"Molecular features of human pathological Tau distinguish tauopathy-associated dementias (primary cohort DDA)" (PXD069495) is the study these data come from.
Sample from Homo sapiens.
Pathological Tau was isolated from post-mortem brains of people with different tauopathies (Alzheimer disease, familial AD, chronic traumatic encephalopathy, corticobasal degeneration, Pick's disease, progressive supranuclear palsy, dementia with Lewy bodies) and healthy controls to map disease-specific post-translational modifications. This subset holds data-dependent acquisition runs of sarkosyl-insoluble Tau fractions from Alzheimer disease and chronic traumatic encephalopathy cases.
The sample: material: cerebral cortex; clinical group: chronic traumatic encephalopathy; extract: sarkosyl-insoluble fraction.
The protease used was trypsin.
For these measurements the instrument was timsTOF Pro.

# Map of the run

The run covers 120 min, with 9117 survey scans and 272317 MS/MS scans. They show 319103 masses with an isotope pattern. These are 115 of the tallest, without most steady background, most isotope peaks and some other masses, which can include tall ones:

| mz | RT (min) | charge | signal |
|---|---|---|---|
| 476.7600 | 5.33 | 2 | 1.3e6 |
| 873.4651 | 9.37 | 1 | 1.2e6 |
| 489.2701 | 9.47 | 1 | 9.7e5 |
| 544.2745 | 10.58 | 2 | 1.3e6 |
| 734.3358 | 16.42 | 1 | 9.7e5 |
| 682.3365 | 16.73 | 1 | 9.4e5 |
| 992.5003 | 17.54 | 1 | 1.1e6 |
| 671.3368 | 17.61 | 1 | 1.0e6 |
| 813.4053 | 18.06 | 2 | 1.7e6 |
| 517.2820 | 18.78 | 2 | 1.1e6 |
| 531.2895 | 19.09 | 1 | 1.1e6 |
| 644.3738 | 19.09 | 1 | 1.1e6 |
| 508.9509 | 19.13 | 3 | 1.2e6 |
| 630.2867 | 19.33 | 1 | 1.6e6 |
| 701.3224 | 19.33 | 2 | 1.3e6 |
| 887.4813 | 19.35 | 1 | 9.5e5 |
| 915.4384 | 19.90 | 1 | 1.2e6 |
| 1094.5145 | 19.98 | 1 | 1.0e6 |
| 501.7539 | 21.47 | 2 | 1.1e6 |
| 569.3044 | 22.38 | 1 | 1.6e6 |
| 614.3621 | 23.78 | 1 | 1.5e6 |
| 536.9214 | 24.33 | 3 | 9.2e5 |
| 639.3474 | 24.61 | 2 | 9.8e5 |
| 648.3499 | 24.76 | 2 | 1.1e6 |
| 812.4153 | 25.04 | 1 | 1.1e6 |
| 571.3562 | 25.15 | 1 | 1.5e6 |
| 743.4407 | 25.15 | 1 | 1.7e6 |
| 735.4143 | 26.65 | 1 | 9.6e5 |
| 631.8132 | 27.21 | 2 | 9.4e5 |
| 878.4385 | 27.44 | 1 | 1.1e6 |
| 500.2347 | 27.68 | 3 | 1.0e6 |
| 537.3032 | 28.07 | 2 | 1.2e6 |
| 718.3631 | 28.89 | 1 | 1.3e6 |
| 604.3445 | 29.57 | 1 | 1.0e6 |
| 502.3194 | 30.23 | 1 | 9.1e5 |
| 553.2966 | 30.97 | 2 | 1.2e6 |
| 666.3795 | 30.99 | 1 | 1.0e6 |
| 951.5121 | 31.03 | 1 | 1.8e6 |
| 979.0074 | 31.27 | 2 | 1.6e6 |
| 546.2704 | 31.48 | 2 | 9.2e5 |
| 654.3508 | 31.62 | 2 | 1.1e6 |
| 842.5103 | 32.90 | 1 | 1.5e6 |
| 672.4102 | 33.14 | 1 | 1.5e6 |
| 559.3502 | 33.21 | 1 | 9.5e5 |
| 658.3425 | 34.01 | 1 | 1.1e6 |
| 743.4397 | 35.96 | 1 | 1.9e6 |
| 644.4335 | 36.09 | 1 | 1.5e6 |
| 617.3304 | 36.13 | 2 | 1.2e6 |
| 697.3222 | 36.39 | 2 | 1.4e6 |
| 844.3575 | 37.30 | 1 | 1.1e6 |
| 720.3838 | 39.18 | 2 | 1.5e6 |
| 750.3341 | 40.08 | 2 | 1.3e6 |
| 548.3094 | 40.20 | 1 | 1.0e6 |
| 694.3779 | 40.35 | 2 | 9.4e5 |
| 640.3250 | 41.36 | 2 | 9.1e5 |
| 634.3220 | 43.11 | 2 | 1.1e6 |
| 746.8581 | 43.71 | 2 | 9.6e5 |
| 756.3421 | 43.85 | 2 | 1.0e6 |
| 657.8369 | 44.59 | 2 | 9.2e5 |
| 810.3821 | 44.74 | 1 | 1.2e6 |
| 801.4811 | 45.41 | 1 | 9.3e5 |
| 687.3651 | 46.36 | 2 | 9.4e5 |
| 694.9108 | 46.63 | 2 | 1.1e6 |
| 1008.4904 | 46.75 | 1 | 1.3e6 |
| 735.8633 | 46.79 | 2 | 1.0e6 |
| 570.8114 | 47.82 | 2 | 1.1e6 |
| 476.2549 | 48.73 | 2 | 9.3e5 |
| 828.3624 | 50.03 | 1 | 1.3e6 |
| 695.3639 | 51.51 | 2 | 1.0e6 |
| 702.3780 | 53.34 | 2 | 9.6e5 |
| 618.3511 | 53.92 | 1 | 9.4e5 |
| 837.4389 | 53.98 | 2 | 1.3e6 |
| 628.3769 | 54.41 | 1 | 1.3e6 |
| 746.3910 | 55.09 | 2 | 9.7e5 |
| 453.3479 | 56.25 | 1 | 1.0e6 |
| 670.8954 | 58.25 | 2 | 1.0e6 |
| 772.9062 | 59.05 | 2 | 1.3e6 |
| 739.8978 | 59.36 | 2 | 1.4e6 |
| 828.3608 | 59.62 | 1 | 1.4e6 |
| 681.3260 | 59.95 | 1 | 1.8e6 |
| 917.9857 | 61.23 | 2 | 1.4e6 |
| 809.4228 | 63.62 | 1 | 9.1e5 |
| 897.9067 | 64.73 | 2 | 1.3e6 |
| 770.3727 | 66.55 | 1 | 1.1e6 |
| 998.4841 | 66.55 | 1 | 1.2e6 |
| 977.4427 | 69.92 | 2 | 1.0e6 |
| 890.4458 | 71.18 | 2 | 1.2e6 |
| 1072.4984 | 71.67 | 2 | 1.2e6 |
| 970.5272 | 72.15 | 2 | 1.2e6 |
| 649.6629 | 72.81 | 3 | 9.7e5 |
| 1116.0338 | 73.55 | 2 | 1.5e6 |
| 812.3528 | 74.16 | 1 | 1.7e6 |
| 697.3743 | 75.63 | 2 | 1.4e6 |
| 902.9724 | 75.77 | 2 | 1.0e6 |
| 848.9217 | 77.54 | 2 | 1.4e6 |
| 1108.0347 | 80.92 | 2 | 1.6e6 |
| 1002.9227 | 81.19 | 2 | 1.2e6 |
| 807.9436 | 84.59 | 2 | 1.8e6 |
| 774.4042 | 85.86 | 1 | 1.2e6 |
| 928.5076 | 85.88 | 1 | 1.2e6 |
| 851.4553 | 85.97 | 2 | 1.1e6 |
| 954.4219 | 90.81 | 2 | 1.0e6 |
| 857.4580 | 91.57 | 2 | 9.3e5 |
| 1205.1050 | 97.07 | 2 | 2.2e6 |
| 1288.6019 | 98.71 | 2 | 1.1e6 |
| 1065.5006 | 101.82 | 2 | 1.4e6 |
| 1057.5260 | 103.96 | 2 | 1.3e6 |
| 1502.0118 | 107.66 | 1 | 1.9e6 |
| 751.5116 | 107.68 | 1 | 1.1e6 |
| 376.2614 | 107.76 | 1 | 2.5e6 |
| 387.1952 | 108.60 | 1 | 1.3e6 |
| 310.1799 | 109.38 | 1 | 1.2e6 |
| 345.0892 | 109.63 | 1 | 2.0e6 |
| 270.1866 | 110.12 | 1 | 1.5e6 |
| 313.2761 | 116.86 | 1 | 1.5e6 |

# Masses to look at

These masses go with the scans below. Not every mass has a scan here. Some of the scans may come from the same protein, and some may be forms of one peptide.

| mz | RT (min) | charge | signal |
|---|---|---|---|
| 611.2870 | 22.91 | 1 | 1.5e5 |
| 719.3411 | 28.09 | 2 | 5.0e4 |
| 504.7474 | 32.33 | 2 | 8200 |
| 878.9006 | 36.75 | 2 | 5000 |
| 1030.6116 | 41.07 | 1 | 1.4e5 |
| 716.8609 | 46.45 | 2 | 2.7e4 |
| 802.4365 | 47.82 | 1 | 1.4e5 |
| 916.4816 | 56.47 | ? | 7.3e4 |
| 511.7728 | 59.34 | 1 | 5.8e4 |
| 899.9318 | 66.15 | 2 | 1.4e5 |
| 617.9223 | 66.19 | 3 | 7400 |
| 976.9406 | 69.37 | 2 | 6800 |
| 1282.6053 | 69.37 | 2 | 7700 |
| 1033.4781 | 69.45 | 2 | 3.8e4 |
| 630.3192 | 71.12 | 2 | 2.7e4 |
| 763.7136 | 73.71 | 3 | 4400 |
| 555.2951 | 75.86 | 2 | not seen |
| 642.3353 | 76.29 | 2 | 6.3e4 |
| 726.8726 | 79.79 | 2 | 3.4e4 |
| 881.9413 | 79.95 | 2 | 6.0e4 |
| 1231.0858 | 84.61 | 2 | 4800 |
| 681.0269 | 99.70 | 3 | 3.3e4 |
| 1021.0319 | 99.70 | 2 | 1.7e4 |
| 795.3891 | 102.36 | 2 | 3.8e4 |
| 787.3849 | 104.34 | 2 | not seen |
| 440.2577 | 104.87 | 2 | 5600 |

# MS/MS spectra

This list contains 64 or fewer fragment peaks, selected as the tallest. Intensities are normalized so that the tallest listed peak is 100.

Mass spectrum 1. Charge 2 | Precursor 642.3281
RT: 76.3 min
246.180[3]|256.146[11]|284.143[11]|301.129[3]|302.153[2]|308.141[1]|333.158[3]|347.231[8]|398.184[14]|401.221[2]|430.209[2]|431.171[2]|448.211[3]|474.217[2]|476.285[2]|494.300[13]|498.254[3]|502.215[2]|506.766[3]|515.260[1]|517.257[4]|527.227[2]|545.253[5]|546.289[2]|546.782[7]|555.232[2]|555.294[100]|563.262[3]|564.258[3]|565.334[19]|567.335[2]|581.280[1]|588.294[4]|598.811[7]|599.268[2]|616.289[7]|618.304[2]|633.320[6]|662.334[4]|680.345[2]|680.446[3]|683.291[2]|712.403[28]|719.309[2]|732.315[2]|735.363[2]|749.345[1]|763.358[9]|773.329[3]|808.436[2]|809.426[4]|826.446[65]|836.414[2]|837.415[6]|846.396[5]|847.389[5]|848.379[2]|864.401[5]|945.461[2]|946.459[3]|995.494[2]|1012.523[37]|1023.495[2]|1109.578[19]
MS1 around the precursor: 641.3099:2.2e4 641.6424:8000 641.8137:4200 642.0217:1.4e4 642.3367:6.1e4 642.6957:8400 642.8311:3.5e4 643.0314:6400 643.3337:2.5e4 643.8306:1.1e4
Candidates:
- SSPWNFAFTVK [0.99]
Protein: Band 4.1-like protein 1 (EPB41L1, Q9H4G0)
Identified fragments:
ion	m/z
y2	246.180
y3	347.231
y4	494.300
y5	565.334
y6	712.403
y7	826.446
y8	1012.523
y8^2	506.766
y9	1109.578
y9^2	555.294
y10^2	598.811
b6	719.309
y4-H2O	476.285
y7-H2O	808.436
y7-NH3	809.426
y8-NH3	995.494
y8-NH3^2	498.254
y9-H2O^2	546.289
y9-NH3^2	546.782
b7-NH3	773.329
p-H2O^2	633.320
internal WN	301.129
internal NFA	333.158
internal PWN	398.184
internal PWNF	545.253
internal PWNFA	616.289
internal PWNFAF	763.358

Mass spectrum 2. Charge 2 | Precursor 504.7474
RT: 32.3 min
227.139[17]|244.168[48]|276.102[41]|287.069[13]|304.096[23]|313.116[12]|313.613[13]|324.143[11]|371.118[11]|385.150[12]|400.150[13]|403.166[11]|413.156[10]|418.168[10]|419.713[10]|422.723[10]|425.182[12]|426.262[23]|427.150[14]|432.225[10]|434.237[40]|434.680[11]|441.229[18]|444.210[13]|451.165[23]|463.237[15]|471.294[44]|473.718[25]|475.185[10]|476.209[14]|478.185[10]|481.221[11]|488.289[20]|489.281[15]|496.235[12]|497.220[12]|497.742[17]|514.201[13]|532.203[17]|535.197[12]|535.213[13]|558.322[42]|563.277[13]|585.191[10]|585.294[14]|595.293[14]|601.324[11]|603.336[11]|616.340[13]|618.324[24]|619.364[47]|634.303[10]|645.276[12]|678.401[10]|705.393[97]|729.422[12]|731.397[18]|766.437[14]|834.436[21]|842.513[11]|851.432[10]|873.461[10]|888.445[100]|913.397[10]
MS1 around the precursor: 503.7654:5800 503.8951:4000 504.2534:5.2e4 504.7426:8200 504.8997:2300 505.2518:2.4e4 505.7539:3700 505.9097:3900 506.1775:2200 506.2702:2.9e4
Candidates:
- C(+71.04)EFSGGIPK [0.99]
Protein: MAP7 domain-containing protein 2 (MAP7D2, Q96T17)
Identified fragments:
ion	m/z
y2	244.168
y5	471.294
y6	558.322
y7	705.393
y8	834.436
b2	304.096
b3	451.165
y2-NH3	227.139
a2	276.102
p-NH3^2	496.235

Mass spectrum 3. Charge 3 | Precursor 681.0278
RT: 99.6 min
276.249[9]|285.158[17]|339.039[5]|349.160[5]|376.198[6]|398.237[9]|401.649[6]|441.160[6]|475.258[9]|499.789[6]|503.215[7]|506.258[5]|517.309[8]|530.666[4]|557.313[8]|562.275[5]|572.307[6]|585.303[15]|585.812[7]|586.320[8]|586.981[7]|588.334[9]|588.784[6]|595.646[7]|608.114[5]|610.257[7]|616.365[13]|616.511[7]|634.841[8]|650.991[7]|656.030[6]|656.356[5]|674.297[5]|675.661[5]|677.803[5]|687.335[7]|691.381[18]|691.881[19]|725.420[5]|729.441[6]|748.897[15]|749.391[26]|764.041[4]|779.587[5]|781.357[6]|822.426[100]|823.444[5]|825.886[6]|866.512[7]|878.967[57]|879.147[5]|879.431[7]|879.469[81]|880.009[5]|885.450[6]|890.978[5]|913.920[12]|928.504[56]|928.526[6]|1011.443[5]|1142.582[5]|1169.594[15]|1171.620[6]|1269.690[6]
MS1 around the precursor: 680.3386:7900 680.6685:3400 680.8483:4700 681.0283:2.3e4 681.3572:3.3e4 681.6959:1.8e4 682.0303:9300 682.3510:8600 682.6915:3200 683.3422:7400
Candidates:
- GQVLFDLVC(+71.04)EHLNLLEK [0.99]
Protein: Band 4.1-like protein 1 (EPB41L1, Q9H4G0)
Identified fragments:
ion	m/z
y5	616.365
y6	729.441
y7	866.512
y9	1169.594
y9^2	585.303
y10^2	634.841
y11^2	691.381
y12^2	748.897
y13^2	822.426
y14^2	878.967
y15^2	928.504
b3	285.158
b4	398.237
internal VLFD	475.258
y11^2 13C	691.881
y14^2 13C	879.469

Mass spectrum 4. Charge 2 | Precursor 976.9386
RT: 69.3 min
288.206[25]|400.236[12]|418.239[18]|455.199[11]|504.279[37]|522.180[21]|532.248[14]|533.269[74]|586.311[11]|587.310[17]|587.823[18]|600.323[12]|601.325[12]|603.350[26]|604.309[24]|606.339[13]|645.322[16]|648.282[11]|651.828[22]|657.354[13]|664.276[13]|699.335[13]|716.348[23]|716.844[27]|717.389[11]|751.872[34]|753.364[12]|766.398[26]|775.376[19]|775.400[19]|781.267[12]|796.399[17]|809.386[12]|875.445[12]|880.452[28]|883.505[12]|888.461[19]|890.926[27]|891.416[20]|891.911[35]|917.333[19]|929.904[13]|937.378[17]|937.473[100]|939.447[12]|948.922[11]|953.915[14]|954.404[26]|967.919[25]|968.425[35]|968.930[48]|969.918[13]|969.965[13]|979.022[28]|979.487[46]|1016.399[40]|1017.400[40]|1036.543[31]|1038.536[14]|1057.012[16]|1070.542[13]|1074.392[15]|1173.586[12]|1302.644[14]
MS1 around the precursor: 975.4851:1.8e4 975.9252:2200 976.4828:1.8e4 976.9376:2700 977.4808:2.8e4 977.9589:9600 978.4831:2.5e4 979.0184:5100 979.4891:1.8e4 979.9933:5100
Candidates:
- GDYDAEEHVGNYVSELR [0.99]
Protein: Band 4.1-like protein 1 (EPB41L1, Q9H4G0)
Identified fragments:
ion	m/z
y2	288.206
y4	504.279
y5	603.350
y6	766.398
y7	880.452
y8	937.473
y9	1036.543
y10	1173.586
y10^2	587.310
y11	1302.644
y11^2	651.828
y12^2	716.348
y13^2	751.872
y14^2	809.386
y15^2	890.926
b5	522.180
b8	917.333
b9	1016.399
y5-NH3	586.311
p-H2O^2	967.919
p-NH3^2	968.425
y12^2 13C	716.844
p-NH3^2 13C	968.930
b9 13C	1017.400

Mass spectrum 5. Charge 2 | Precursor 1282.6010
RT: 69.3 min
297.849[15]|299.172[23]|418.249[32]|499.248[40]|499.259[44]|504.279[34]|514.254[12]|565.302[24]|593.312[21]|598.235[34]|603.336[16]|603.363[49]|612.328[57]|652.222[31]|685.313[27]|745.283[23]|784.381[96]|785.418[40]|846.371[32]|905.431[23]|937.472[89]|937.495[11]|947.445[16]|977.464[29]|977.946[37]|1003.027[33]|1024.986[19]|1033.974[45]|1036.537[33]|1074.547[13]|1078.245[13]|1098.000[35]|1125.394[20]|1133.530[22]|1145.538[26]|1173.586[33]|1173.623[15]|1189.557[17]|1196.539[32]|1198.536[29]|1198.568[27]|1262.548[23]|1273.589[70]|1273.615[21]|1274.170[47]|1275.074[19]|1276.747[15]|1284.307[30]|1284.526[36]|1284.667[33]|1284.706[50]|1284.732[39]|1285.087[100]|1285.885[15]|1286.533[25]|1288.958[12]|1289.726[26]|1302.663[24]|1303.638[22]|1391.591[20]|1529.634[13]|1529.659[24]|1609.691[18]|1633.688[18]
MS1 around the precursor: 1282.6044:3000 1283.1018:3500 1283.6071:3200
Against scan 4, the neutral mass is about 611.32 Da heavier. The two peak together, so the shorter may have broken off the longer in the ion source. Recurring here: scan 4's y4, y5, y8, y9, y10 and y11. Moved by the same mass: scan 4's b5 to 1133.530 (b11 here).
Candidates:
- AVQAELGDYDAEEHVGNYVSELR [0.99]
Protein: Band 4.1-like protein 1 (EPB41L1, Q9H4G0)
Identified fragments:
ion	m/z
y4	504.279
y5	603.336
y8	937.472
y9	1036.537
y10	1173.586
y11	1302.663
y19^2	1098.000
b3	299.172
b5	499.248
b6	612.328
b8	784.381
b9	947.445
b11	1133.530
b12	1262.548
b13	1391.591
b15-H2O	1609.691
p-H2O^2	1273.589

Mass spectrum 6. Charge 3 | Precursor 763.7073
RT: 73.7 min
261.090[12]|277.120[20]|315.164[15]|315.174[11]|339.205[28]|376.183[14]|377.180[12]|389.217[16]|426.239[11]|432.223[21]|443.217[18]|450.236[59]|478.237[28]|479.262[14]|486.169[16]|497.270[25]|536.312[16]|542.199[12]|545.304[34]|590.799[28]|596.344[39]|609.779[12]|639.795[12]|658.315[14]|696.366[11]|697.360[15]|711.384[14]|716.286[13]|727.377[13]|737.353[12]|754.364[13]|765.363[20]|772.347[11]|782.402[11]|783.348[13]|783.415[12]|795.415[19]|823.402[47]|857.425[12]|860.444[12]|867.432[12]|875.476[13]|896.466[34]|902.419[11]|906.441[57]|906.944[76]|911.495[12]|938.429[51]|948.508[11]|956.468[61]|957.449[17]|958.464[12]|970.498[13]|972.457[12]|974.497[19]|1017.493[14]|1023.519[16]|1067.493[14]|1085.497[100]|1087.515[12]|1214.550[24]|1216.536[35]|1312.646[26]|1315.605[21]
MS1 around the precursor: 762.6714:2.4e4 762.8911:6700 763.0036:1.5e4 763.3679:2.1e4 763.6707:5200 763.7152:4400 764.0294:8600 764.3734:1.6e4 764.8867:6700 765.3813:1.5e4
Candidates:
- TGVGYPQLSAVMEC(+71.04)ADAAHGLK [0.90]
Protein: GMP reductase 2 (GMPR2, Q9P2T1)
Identified fragments:
ion	m/z
y6	596.344
y7	711.384
y8	782.402
y9	956.468
y10	1085.497
y11	1216.536
y12	1315.605
y12^2	658.315
y14^2	737.353
y17^2	906.441
b4	315.164
b5	478.237
b10	974.497
y10-H2O	1067.493
b10-NH3	957.449
a5	450.236
internal PQL	339.205
internal GVGY	377.180
internal PQLSA	497.270
y17^2 13C	906.944

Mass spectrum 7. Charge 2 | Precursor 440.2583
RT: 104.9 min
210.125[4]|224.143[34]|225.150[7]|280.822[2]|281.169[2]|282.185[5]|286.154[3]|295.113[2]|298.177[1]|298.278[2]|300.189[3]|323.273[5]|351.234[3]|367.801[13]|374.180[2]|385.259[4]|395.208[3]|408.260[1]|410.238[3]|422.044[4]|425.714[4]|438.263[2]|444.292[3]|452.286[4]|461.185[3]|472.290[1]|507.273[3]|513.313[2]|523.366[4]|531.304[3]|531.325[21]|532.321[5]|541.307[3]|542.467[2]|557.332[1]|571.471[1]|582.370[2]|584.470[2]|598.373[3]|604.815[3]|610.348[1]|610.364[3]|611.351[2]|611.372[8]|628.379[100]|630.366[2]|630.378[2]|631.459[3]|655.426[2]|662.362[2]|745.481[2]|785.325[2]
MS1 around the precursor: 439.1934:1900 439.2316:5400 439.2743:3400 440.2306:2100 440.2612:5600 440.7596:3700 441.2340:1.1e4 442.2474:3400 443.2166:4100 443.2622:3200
Candidates: unknown

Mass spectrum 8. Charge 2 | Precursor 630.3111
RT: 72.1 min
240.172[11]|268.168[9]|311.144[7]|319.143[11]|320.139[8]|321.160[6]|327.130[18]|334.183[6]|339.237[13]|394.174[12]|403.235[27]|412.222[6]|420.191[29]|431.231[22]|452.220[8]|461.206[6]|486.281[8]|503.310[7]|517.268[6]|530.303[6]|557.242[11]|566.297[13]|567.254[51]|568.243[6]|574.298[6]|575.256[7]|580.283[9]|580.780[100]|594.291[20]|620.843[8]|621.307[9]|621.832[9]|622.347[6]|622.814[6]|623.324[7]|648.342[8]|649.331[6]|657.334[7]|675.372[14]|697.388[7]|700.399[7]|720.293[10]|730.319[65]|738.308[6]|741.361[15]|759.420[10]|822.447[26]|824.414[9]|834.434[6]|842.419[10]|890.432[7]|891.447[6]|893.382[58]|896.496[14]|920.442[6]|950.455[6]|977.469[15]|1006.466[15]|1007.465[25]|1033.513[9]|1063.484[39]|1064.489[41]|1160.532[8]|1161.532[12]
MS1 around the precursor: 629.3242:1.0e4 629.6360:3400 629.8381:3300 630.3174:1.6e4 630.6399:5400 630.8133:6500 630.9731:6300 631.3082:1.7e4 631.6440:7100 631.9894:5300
Candidates:
- VPGLYYFTYH [0.99]
Protein: Complement C1q subcomponent subunit B (C1QB, P02746)
Identified fragments:
ion	m/z
y2	319.143
y3	420.191
y4	567.254
y5	730.319
y6	893.382
y7	1006.466
y8	1063.484
y9	1160.532
y9^2	580.780
b5	530.303
p-H2O^2	621.307
internal PGLY	431.231
internal PGLYY	594.291
internal PGLYYF	741.361
y8 13C	1064.489
y9 13C	1161.532

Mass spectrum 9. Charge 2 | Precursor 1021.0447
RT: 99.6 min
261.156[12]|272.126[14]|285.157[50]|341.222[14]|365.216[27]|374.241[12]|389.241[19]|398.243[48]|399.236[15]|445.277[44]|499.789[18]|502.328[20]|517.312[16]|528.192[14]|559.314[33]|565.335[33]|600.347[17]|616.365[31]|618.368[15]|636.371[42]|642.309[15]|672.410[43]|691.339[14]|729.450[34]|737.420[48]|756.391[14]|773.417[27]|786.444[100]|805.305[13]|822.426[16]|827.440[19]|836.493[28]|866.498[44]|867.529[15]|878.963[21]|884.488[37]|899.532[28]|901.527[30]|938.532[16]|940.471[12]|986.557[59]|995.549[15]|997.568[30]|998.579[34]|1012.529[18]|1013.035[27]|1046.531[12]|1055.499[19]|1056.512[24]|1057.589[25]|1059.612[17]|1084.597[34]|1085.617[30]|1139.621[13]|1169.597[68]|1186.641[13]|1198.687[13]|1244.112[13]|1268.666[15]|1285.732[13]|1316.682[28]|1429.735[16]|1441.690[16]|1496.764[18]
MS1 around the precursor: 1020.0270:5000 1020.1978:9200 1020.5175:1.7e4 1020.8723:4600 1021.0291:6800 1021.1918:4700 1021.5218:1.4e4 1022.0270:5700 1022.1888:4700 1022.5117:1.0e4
The same neutral mass as scan 3, at another charge and at about the same time. The peaks in common include that scan's b3, b4, y5, y6, y7, y9, y13^2 and y14^2.
Candidates:
- GQVLFDLVC(+71.04)EHLNLLEK [0.99]
Protein: Band 4.1-like protein 1 (EPB41L1, Q9H4G0)
Identified fragments:
ion	m/z
y3	389.241
y4	502.328
y5	616.365
y6	729.450
y7	866.498
y8	995.549
y9	1169.597
y10	1268.666
y12	1496.764
y13^2	822.426
y14^2	878.963
b3	285.157
b4	398.243
b7	773.417
b9	1046.531
b7-NH3	756.391
p-NH3^2	1012.529
p-NH3^2 13C	1013.035
Probable co-eluting peptide: TVPPAVTGITFLSGGQSEEEASINLNAINK [z=3] - y2 261.156, y3 374.241, y4 445.277, b6 565.335, y7 786.444, y8 899.532, y9 986.557, b11 1084.597, y11 1186.641

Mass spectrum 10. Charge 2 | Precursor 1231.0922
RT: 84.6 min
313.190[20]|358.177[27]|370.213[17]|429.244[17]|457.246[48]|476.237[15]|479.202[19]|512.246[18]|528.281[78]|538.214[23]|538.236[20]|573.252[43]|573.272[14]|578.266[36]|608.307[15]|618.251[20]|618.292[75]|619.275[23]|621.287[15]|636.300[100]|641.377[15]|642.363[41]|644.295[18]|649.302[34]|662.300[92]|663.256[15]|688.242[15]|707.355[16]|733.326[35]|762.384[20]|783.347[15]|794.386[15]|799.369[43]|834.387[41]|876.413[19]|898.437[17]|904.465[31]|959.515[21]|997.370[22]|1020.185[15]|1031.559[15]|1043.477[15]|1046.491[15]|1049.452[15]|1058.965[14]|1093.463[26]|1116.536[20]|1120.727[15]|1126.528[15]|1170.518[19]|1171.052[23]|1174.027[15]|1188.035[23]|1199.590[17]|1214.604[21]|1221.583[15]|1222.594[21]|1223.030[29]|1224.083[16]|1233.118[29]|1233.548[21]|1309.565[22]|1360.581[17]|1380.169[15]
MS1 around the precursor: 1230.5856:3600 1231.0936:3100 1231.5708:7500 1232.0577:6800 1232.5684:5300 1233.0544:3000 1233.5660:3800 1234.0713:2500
Candidates:
- QTYSGVPIIAAN(+0.98)MDTVGTFEM(+15.99)AK [0.55]
Protein: GMP reductase 2 (GMPR2, Q9P2T1), if the peptide is right
Identified fragments:
ion	m/z
y7	799.369
y8	898.437
y12	1360.581
y21^2	1116.536
b6	636.300
b9	959.515
b6-H2O	618.292
b6-NH3	619.275
b12-NH3	1199.590
a6	608.307

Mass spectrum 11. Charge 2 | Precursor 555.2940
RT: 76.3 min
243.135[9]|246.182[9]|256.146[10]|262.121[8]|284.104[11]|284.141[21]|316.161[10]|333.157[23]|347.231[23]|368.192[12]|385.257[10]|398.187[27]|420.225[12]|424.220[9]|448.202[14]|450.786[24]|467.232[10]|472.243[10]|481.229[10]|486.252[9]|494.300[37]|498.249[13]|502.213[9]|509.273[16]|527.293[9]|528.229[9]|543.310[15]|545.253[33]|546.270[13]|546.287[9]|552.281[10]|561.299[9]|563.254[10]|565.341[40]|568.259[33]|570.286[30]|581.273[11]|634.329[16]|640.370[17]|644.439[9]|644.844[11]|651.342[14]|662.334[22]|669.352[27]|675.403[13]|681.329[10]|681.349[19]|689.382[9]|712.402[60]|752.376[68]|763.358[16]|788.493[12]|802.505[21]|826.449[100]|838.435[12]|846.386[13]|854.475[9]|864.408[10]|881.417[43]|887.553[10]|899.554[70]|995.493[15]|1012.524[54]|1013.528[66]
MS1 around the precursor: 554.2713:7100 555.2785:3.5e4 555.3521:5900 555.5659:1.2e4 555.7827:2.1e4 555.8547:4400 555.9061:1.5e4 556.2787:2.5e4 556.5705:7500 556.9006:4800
Relative to scan 1, the neutral mass is about 174.07 Da lighter. Recurring here: that scan's y2, y3, y4, y5, y6, y7 and y8. Shifted by that mass: scan 1's b6 to 545.253 (b4 here).
Candidates:
- PWNFAFTVK [0.99]
Protein: Band 4.1-like protein 1 (EPB41L1, Q9H4G0)
Identified fragments:
ion	m/z
y2	246.182
y3	347.231
y4	494.300
y5	565.341
y6	712.402
y7	826.449
y8	1012.524
b2	284.141
b3	398.187
b4	545.253
b6	763.358
b7	864.408
y8-NH3	995.493
y8-NH3^2	498.249
b4-NH3	528.229
a2	256.146
p-H2O^2	546.287
internal NFA	333.157
internal WNF	448.202
internal FAFT	467.232
y8 13C	1013.528

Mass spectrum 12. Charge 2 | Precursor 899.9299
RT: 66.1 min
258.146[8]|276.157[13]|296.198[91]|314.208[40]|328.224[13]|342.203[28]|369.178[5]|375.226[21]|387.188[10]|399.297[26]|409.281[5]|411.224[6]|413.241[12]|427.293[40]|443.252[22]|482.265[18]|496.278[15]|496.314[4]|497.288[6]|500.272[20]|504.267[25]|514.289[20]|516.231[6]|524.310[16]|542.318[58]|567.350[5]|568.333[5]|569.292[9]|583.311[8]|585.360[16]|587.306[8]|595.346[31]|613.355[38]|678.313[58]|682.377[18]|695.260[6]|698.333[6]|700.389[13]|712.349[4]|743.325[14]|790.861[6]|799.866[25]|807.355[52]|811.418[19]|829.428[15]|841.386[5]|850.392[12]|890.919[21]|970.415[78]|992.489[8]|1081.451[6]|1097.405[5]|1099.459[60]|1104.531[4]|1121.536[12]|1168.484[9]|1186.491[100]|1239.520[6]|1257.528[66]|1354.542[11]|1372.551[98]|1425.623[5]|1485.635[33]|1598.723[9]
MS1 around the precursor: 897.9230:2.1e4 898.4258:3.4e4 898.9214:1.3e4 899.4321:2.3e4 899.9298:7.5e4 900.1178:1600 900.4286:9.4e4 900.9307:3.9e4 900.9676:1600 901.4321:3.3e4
Candidates:
- VTLLDASEYEC(+71.04)EVEK [0.99]
Protein: Band 4.1-like protein 1 (EPB41L1, Q9H4G0)
Identified fragments:
ion	m/z
y2	276.157
y3	375.226
y4	504.267
y5	678.313
y6	807.355
y7	970.415
y8	1099.459
y9	1186.491
y10	1257.528
y11	1372.551
y12	1485.635
y12^2	743.325
y13	1598.723
y13^2	799.866
y14^2	850.392
b3	314.208
b4	427.293
b5	542.318
b6	613.355
b7	700.389
b8	829.428
b9	992.489
b10	1121.536
y2-H2O	258.146
y8-H2O	1081.451
y9-H2O	1168.484
y10-H2O	1239.520
y11-H2O	1354.542
y13-H2O^2	790.861
y14-H2O^2	841.386
b3-H2O	296.198
b4-H2O	409.281
b5-H2O	524.310
b6-H2O	595.346
b7-H2O	682.377
b8-H2O	811.418
a4	399.297
a6	585.360
p-H2O^2	890.919
internal TLL	328.224
internal LLD	342.203
internal LDAS	387.188
internal LLDA	413.241
internal TLLD	443.252

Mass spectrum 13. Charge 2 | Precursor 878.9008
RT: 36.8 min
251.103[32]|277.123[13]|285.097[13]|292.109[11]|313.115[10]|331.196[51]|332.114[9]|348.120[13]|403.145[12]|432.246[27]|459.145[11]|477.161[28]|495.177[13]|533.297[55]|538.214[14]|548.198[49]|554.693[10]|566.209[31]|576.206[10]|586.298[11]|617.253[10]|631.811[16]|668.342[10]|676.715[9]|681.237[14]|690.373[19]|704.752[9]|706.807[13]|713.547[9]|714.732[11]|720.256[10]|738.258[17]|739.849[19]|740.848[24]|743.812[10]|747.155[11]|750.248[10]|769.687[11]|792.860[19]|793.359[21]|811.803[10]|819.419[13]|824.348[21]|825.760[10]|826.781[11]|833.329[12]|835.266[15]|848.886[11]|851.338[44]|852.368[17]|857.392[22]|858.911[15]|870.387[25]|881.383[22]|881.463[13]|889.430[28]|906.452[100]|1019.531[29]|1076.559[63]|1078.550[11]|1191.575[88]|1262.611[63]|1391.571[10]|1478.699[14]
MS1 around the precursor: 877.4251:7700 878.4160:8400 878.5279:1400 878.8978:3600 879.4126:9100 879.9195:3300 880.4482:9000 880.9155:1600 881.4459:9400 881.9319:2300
Candidates:
- DYSEADGLSER(+0.98)TTPSK [0.90]
Protein: Band 4.1-like protein 1 (EPB41L1, Q9H4G0)
Identified fragments:
ion	m/z
y3	331.196
y4	432.246
y5	533.297
y6	690.373
y7	819.419
y8	906.452
y9	1019.531
y10	1076.559
y11	1191.575
y12	1262.611
y12^2	631.811
y14	1478.699
y14^2	739.849
b4	495.177
b5	566.209
b6	681.237
b7	738.258
b8	851.338
y8-NH3	889.430
b3-H2O	348.120
b4-H2O	477.161
b5-H2O	548.198
b7-H2O	720.256
b8-H2O	833.329
a2	251.103
a5	538.214
p-NH3^2	870.387
internal SEAD	403.145

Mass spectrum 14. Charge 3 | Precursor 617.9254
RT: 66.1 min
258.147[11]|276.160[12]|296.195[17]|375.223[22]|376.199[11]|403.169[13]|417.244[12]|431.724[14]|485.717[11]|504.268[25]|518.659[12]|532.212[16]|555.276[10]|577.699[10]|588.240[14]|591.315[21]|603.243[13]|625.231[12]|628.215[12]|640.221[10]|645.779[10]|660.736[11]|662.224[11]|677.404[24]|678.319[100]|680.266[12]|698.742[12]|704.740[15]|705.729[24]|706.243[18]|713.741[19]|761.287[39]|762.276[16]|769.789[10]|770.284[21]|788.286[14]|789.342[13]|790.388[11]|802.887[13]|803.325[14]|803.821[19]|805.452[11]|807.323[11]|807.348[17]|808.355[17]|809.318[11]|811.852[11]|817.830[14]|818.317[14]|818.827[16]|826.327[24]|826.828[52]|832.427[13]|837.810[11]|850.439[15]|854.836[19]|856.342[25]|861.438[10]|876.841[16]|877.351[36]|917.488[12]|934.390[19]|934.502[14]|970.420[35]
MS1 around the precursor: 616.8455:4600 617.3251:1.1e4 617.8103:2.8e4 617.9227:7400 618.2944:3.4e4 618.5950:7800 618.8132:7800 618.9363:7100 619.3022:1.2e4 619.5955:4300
Relative to scan 12, this peptide measures about 52.91 Da heavier. The peaks in common include scan 12's y2, y3, y4, y5, y6 and y7. Moved by the same mass, divided by the ion's charge: that scan's y12^2 to 769.789, y13^2 to 826.327, y14^2 to 876.841.
Candidates:
- VTLLDASEYEC(+71.04)EVEK plus an iron(III) ion in place of three protons (+52.911 Da), site not determined [0.90]
Protein: Band 4.1-like protein 1 (EPB41L1, Q9H4G0)
Identified fragments:
ion	m/z
y2	276.160
y3	375.223
y4	504.268
y5	678.319
y6	807.348
y7	970.420
y7^2	485.717
y12^2	769.789
y13^2	826.327
y14^2	876.841
y2-H2O	258.147
y6-H2O	789.342
y11-NH3^2	704.740
b3-H2O	296.195
internal C(+71.04)EV	403.169
internal EC(+71.04)EV	532.212
y6 13C	808.355

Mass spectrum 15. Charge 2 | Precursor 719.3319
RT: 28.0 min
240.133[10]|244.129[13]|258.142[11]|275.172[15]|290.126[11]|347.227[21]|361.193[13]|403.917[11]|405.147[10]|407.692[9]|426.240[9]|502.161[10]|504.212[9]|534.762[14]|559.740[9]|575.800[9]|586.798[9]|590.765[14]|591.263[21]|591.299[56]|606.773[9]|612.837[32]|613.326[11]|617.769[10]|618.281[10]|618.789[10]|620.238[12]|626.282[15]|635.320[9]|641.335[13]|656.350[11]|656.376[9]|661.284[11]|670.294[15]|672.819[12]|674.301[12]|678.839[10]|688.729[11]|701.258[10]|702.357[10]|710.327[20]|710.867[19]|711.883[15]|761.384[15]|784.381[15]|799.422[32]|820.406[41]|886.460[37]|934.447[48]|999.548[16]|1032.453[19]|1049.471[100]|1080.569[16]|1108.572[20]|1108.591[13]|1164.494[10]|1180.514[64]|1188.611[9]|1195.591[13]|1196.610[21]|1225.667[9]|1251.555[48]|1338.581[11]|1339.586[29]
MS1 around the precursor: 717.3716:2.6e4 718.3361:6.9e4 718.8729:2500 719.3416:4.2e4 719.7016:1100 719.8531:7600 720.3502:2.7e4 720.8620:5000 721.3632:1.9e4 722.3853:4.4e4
Candidates:
- VSAMDNTQEN(+0.98)SLK [0.95]
Protein: a variant or close relative of Band 4.1-like protein 1 (EPB41L1, Q9H4G0)
Identified fragments:
ion	m/z
y3	347.227
y5	591.299
y7	820.406
y8	934.447
y9	1049.471
y10	1180.514
y10^2	590.765
y11	1251.555
y11^2	626.282
y12	1338.581
b3	258.142
b5	504.212
y9-NH3	1032.453
y11-NH3^2	617.769
y12-NH3^2	661.284
b3-H2O	240.133
p-H2O^2	710.327
internal SAMD	405.147

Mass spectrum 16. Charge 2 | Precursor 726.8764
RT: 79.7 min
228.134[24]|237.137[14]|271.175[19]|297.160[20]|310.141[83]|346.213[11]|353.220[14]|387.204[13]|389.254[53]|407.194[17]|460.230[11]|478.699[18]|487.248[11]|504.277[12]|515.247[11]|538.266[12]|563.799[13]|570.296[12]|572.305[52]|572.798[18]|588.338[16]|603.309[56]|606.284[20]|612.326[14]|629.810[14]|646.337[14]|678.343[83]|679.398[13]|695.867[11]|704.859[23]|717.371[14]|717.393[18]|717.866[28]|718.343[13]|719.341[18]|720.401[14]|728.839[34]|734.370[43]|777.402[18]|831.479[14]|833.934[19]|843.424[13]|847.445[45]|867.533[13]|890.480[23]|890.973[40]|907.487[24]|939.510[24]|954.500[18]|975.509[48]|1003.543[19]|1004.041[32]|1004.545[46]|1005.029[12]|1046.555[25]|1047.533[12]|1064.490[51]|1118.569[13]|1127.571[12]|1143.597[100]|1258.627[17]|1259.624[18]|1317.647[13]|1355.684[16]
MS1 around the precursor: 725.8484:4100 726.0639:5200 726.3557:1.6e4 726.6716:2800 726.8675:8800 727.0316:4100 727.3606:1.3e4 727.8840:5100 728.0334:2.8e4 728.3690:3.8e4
Candidates:
- PPDPAQLTEDITR [0.99]
Protein: Band 4.1-like protein 1 (EPB41L1, Q9H4G0) (or a close relative)
Identified fragments:
ion	m/z
y3	389.254
y4	504.277
y6	734.370
y7	847.445
y8	975.509
y9	1046.555
y10	1143.597
y10^2	572.305
y11	1258.627
y11^2	629.810
y12	1355.684
y12^2	678.343
b3	310.141
b4	407.194
b6	606.284
b10	1064.490
y4-NH3	487.248
y10-NH3^2	563.799
p-H2O^2	717.866
y11 13C	1259.624

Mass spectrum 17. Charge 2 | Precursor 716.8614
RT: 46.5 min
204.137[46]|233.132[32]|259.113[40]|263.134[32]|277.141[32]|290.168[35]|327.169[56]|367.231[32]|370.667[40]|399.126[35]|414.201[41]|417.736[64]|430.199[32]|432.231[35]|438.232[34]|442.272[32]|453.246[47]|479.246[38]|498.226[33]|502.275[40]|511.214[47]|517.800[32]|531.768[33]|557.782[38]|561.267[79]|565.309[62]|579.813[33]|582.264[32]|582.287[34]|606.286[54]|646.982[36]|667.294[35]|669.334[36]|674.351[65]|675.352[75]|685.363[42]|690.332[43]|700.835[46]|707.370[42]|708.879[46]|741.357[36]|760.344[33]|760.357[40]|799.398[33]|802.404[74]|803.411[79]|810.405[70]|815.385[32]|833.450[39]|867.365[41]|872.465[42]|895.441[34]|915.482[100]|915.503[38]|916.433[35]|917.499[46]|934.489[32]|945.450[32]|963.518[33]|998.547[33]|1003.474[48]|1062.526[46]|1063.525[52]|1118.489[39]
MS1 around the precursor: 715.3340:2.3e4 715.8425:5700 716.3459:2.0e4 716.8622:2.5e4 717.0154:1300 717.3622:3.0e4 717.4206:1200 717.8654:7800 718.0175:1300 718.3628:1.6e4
Candidates:
- EQIM(+15.99)LQIEQER [0.65]
Protein: MAP7 domain-containing protein 2 (MAP7D2, Q96T17), if the peptide is right
Identified fragments:
ion	m/z
y4	561.267
y5	674.351
y6	802.404
y7	915.482
y8	1062.526
y8^2	531.768
b7	872.465
b6-H2O	741.357
y8 13C	1063.525

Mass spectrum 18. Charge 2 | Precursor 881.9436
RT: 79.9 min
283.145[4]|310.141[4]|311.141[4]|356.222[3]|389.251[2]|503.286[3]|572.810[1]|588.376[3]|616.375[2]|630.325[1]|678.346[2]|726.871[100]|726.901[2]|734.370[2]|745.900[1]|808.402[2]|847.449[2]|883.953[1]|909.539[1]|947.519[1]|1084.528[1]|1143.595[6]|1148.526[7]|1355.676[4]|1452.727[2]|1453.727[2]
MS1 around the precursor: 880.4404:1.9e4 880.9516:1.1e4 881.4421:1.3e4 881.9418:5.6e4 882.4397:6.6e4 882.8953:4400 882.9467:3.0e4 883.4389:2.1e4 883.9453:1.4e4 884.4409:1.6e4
Relative to scan 16, this peptide measures about 310.13 Da heavier. Recurring here: that scan's y3, y6, y7, y10, y12 and y12^2.
Candidates:
- FYPPDPAQLTEDITR [0.99]
Protein: Band 4.1-like protein 1 (EPB41L1, Q9H4G0) (or a close relative)
Identified fragments:
ion	m/z
y3	389.251
y6	734.370
y7	847.449
y10	1143.595
y12	1355.676
y12^2	678.346
y13	1452.727
y13^2	726.871
y14^2	808.402
b2	311.141
a2	283.145
internal PPD	310.141
y13 13C	1453.727
Probable co-eluting peptide: LELFLPEEYPM(+15.99)AAPK [z=2] - b4 503.286, b5 616.375, y6 630.325, y10 1148.526

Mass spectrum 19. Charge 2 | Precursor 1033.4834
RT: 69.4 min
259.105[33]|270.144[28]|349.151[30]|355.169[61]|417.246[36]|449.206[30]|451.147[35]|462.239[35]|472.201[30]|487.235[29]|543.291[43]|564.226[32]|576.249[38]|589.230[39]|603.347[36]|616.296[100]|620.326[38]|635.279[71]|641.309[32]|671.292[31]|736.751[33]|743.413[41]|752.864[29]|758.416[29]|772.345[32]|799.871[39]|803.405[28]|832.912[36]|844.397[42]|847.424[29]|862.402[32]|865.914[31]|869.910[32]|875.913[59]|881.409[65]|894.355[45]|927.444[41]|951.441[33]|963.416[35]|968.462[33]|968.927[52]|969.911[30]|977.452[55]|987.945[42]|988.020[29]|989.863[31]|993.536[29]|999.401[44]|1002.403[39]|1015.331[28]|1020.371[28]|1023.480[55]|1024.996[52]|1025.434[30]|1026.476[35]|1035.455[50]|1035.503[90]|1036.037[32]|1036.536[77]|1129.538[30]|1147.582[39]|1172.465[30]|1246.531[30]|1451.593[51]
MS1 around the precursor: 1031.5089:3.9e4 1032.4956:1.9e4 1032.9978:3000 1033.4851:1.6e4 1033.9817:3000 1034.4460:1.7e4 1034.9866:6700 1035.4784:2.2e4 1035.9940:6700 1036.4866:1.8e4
Candidates:
- LGDYDAEEHVGNYVSELR [0.40]
Protein: Band 4.1-like protein 1 (EPB41L1, Q9H4G0), if the peptide is right
Identified fragments:
ion	m/z
y3	417.246
y5	603.347
y9	1036.536
b4	449.206
b5	564.226
b6	635.279

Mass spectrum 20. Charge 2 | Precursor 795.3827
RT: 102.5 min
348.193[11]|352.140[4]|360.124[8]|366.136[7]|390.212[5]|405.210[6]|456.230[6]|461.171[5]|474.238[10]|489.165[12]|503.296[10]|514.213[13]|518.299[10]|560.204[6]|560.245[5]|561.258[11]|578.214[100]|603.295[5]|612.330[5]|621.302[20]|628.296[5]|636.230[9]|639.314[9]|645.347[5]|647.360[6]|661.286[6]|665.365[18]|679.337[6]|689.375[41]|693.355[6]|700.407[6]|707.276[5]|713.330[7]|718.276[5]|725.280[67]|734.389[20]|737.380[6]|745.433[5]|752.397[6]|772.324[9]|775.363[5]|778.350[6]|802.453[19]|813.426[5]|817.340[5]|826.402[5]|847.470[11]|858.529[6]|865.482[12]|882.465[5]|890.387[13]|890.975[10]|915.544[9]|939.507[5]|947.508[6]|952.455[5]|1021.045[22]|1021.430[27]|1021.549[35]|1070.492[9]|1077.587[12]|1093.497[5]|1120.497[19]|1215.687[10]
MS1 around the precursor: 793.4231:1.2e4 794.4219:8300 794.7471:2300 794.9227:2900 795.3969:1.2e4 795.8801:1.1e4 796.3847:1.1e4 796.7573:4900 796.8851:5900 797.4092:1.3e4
Candidates:
- SIFSGFLLFPDM(+15.99)EA [0.85]
Protein: Complement C1q subcomponent subunit B (C1QB, P02746)
Identified fragments:
ion	m/z
y3	366.136
y5	578.214
y6	725.280
b3	348.193
b6	639.314
b7	752.397
b8	865.482
y5-CH4SO	514.213
y5-H2O	560.204
y6-CH4SO	661.286
y6-H2O	707.276
b5-H2O	474.238
b6-H2O	621.302
b7-H2O	734.389
b8-H2O	847.470
internal PDM(+15.99)	360.124
internal IFSG	405.210
internal PDM(+15.99)E	489.165

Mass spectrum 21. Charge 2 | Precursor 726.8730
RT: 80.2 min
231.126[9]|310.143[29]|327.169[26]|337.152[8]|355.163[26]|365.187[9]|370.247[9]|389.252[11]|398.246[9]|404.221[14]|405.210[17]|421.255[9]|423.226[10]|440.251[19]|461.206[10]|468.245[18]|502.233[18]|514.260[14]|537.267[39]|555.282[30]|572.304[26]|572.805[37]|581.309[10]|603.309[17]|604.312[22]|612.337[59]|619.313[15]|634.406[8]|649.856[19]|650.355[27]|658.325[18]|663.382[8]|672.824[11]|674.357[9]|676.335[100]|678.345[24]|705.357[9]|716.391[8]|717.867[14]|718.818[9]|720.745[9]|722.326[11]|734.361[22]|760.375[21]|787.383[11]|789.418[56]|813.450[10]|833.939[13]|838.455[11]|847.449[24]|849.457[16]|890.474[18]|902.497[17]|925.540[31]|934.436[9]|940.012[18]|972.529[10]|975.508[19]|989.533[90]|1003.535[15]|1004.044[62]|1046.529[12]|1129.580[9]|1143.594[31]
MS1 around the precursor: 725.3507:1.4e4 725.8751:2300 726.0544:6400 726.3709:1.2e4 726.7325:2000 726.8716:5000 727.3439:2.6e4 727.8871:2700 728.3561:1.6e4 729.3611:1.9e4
Same precursor as scan 16. Recurring here: that scan's b3, y3, y6, y7, y8, y10, y10^2 and y12^2.
Candidates:
- PPDPAQLTEDITR [0.99]
Protein: Band 4.1-like protein 1 (EPB41L1, Q9H4G0) (or a close relative)
Identified fragments:
ion	m/z
y3	389.252
y6	734.361
y7	847.449
y8	975.508
y9	1046.529
y10	1143.594
y10^2	572.304
y12^2	678.345
b3	310.143
p-H2O^2	717.867

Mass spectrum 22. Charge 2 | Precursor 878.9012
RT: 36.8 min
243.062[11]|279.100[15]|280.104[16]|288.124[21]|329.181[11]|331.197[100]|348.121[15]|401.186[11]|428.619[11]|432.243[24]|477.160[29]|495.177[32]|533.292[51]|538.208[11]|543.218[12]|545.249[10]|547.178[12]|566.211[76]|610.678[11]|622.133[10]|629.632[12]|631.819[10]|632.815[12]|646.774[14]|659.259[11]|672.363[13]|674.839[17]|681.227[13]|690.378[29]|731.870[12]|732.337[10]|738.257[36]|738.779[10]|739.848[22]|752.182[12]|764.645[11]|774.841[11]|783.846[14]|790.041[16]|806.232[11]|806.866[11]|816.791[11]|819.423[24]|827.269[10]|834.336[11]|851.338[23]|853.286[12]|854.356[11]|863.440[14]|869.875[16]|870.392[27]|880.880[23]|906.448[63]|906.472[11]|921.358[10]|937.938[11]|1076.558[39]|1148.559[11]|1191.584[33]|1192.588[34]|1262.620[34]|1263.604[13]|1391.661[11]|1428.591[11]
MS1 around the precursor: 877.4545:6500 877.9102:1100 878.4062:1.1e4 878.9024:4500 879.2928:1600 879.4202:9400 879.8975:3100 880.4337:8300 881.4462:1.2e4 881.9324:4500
Same precursor as scan 13 and at about the same time. The peaks in common include that scan's y6, y7, y8, y10, y11, y12, y12^2 and y14^2.
Candidates:
- DYSEADGLSER(+0.98)TTPSK [0.90]
Protein: Band 4.1-like protein 1 (EPB41L1, Q9H4G0)
Identified fragments:
ion	m/z
y3	331.197
y4	432.243
y5	533.292
y6	690.378
y7	819.423
y8	906.448
y10	1076.558
y11	1191.584
y12	1262.620
y12^2	631.819
y13	1391.661
y14^2	739.848
b2	279.100
b4	495.177
b5	566.211
b6	681.227
b7	738.257
b8	851.338
y6-H2O	672.363
b3-H2O	348.121
b4-H2O	477.160
p-H2O^2	869.875
p-NH3^2	870.392
y11 13C	1192.588

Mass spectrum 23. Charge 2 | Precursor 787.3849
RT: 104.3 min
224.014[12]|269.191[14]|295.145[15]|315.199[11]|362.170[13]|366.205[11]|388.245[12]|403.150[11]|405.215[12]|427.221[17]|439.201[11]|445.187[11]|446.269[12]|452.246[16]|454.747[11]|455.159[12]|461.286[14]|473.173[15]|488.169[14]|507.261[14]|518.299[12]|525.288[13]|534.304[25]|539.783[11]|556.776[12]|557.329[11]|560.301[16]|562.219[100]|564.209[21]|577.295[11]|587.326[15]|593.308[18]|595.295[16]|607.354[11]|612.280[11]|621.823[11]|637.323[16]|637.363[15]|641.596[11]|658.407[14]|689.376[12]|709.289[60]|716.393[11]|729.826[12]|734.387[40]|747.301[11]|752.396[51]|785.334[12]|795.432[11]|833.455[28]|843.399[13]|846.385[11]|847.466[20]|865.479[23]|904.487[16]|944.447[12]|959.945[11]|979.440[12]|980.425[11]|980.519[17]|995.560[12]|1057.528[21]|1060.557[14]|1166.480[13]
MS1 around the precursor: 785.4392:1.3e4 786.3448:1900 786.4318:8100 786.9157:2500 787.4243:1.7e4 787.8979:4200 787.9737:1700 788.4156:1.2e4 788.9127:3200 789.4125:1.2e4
Against scan 20, this peptide measures about 16.00 Da lighter. Shared peaks include that scan's b7 and b8. Moved by the same mass: scan 20's y5 to 562.219, y6 to 709.289.
Candidates:
- SIFSGFLLFPDMEA [0.60]
Protein: Complement C1q subcomponent subunit B (C1QB, P02746), if the peptide is right
Identified fragments:
ion	m/z
y5	562.219
y6	709.289
b7	752.396
b8	865.479
b7-H2O	734.387
b8-H2O	847.466
internal IFSG	405.215
internal FSGF	439.201
internal PDME	473.173

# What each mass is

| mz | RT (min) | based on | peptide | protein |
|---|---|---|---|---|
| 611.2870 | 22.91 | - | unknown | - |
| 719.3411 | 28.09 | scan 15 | VSAMDNTQEN(+0.98)SLK | a variant or close relative of EPB41L1 |
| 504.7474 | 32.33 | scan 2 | C(+71.04)EFSGGIPK | MAP7D2 |
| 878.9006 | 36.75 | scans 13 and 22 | DYSEADGLSER(+0.98)TTPSK | EPB41L1 |
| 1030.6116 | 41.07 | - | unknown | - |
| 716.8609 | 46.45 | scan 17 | EQIM(+15.99)LQIEQER (uncertain) | MAP7D2, if the peptide is right |
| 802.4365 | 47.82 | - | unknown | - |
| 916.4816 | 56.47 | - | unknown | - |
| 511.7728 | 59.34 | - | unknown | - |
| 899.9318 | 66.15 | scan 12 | VTLLDASEYEC(+71.04)EVEK | EPB41L1 |
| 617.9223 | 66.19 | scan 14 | VTLLDASEYEC(+71.04)EVEK with an iron(III) ion in place of three protons (+52.911 Da); the site is not settled | EPB41L1 |
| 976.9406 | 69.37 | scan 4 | GDYDAEEHVGNYVSELR | EPB41L1 |
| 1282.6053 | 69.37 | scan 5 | AVQAELGDYDAEEHVGNYVSELR | EPB41L1 |
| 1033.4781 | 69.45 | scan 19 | LGDYDAEEHVGNYVSELR (only a guess) | EPB41L1, if the peptide is right |
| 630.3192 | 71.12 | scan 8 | VPGLYYFTYH | C1QB |
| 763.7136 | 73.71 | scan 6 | TGVGYPQLSAVMEC(+71.04)ADAAHGLK | GMPR2 |
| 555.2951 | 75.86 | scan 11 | PWNFAFTVK | EPB41L1 |
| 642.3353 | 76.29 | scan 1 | SSPWNFAFTVK | EPB41L1 |
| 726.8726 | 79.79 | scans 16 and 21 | PPDPAQLTEDITR | EPB41L1 (or a close relative) |
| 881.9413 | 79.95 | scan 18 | FYPPDPAQLTEDITR | EPB41L1 (or a close relative) |
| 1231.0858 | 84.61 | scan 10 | QTYSGVPIIAAN(+0.98)MDTVGTFEM(+15.99)AK (uncertain) | GMPR2, if the peptide is right |
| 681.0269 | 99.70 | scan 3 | GQVLFDLVC(+71.04)EHLNLLEK | EPB41L1 |
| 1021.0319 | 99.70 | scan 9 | GQVLFDLVC(+71.04)EHLNLLEK | EPB41L1 |
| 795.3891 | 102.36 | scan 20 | SIFSGFLLFPDM(+15.99)EA | C1QB |
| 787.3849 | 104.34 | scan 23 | SIFSGFLLFPDMEA (uncertain) | C1QB, if the peptide is right |
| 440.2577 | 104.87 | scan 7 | unknown | - |

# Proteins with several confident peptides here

- Scans 1, 3, 4, 5, 9, 11, 12, 13, 14, 15, 16, 18, 21 and 22: 10 peptides of Band 4.1-like protein 1 (EPB41L1, Q9H4G0) or of its close relatives. Scan 19 may belong here too.
- Scans 8 and 20: 2 peptides of Complement C1q subcomponent subunit B (C1QB, P02746). These scans cover residues 164-173 and 240-253 of its 253 residues. Scan 23 may belong here too.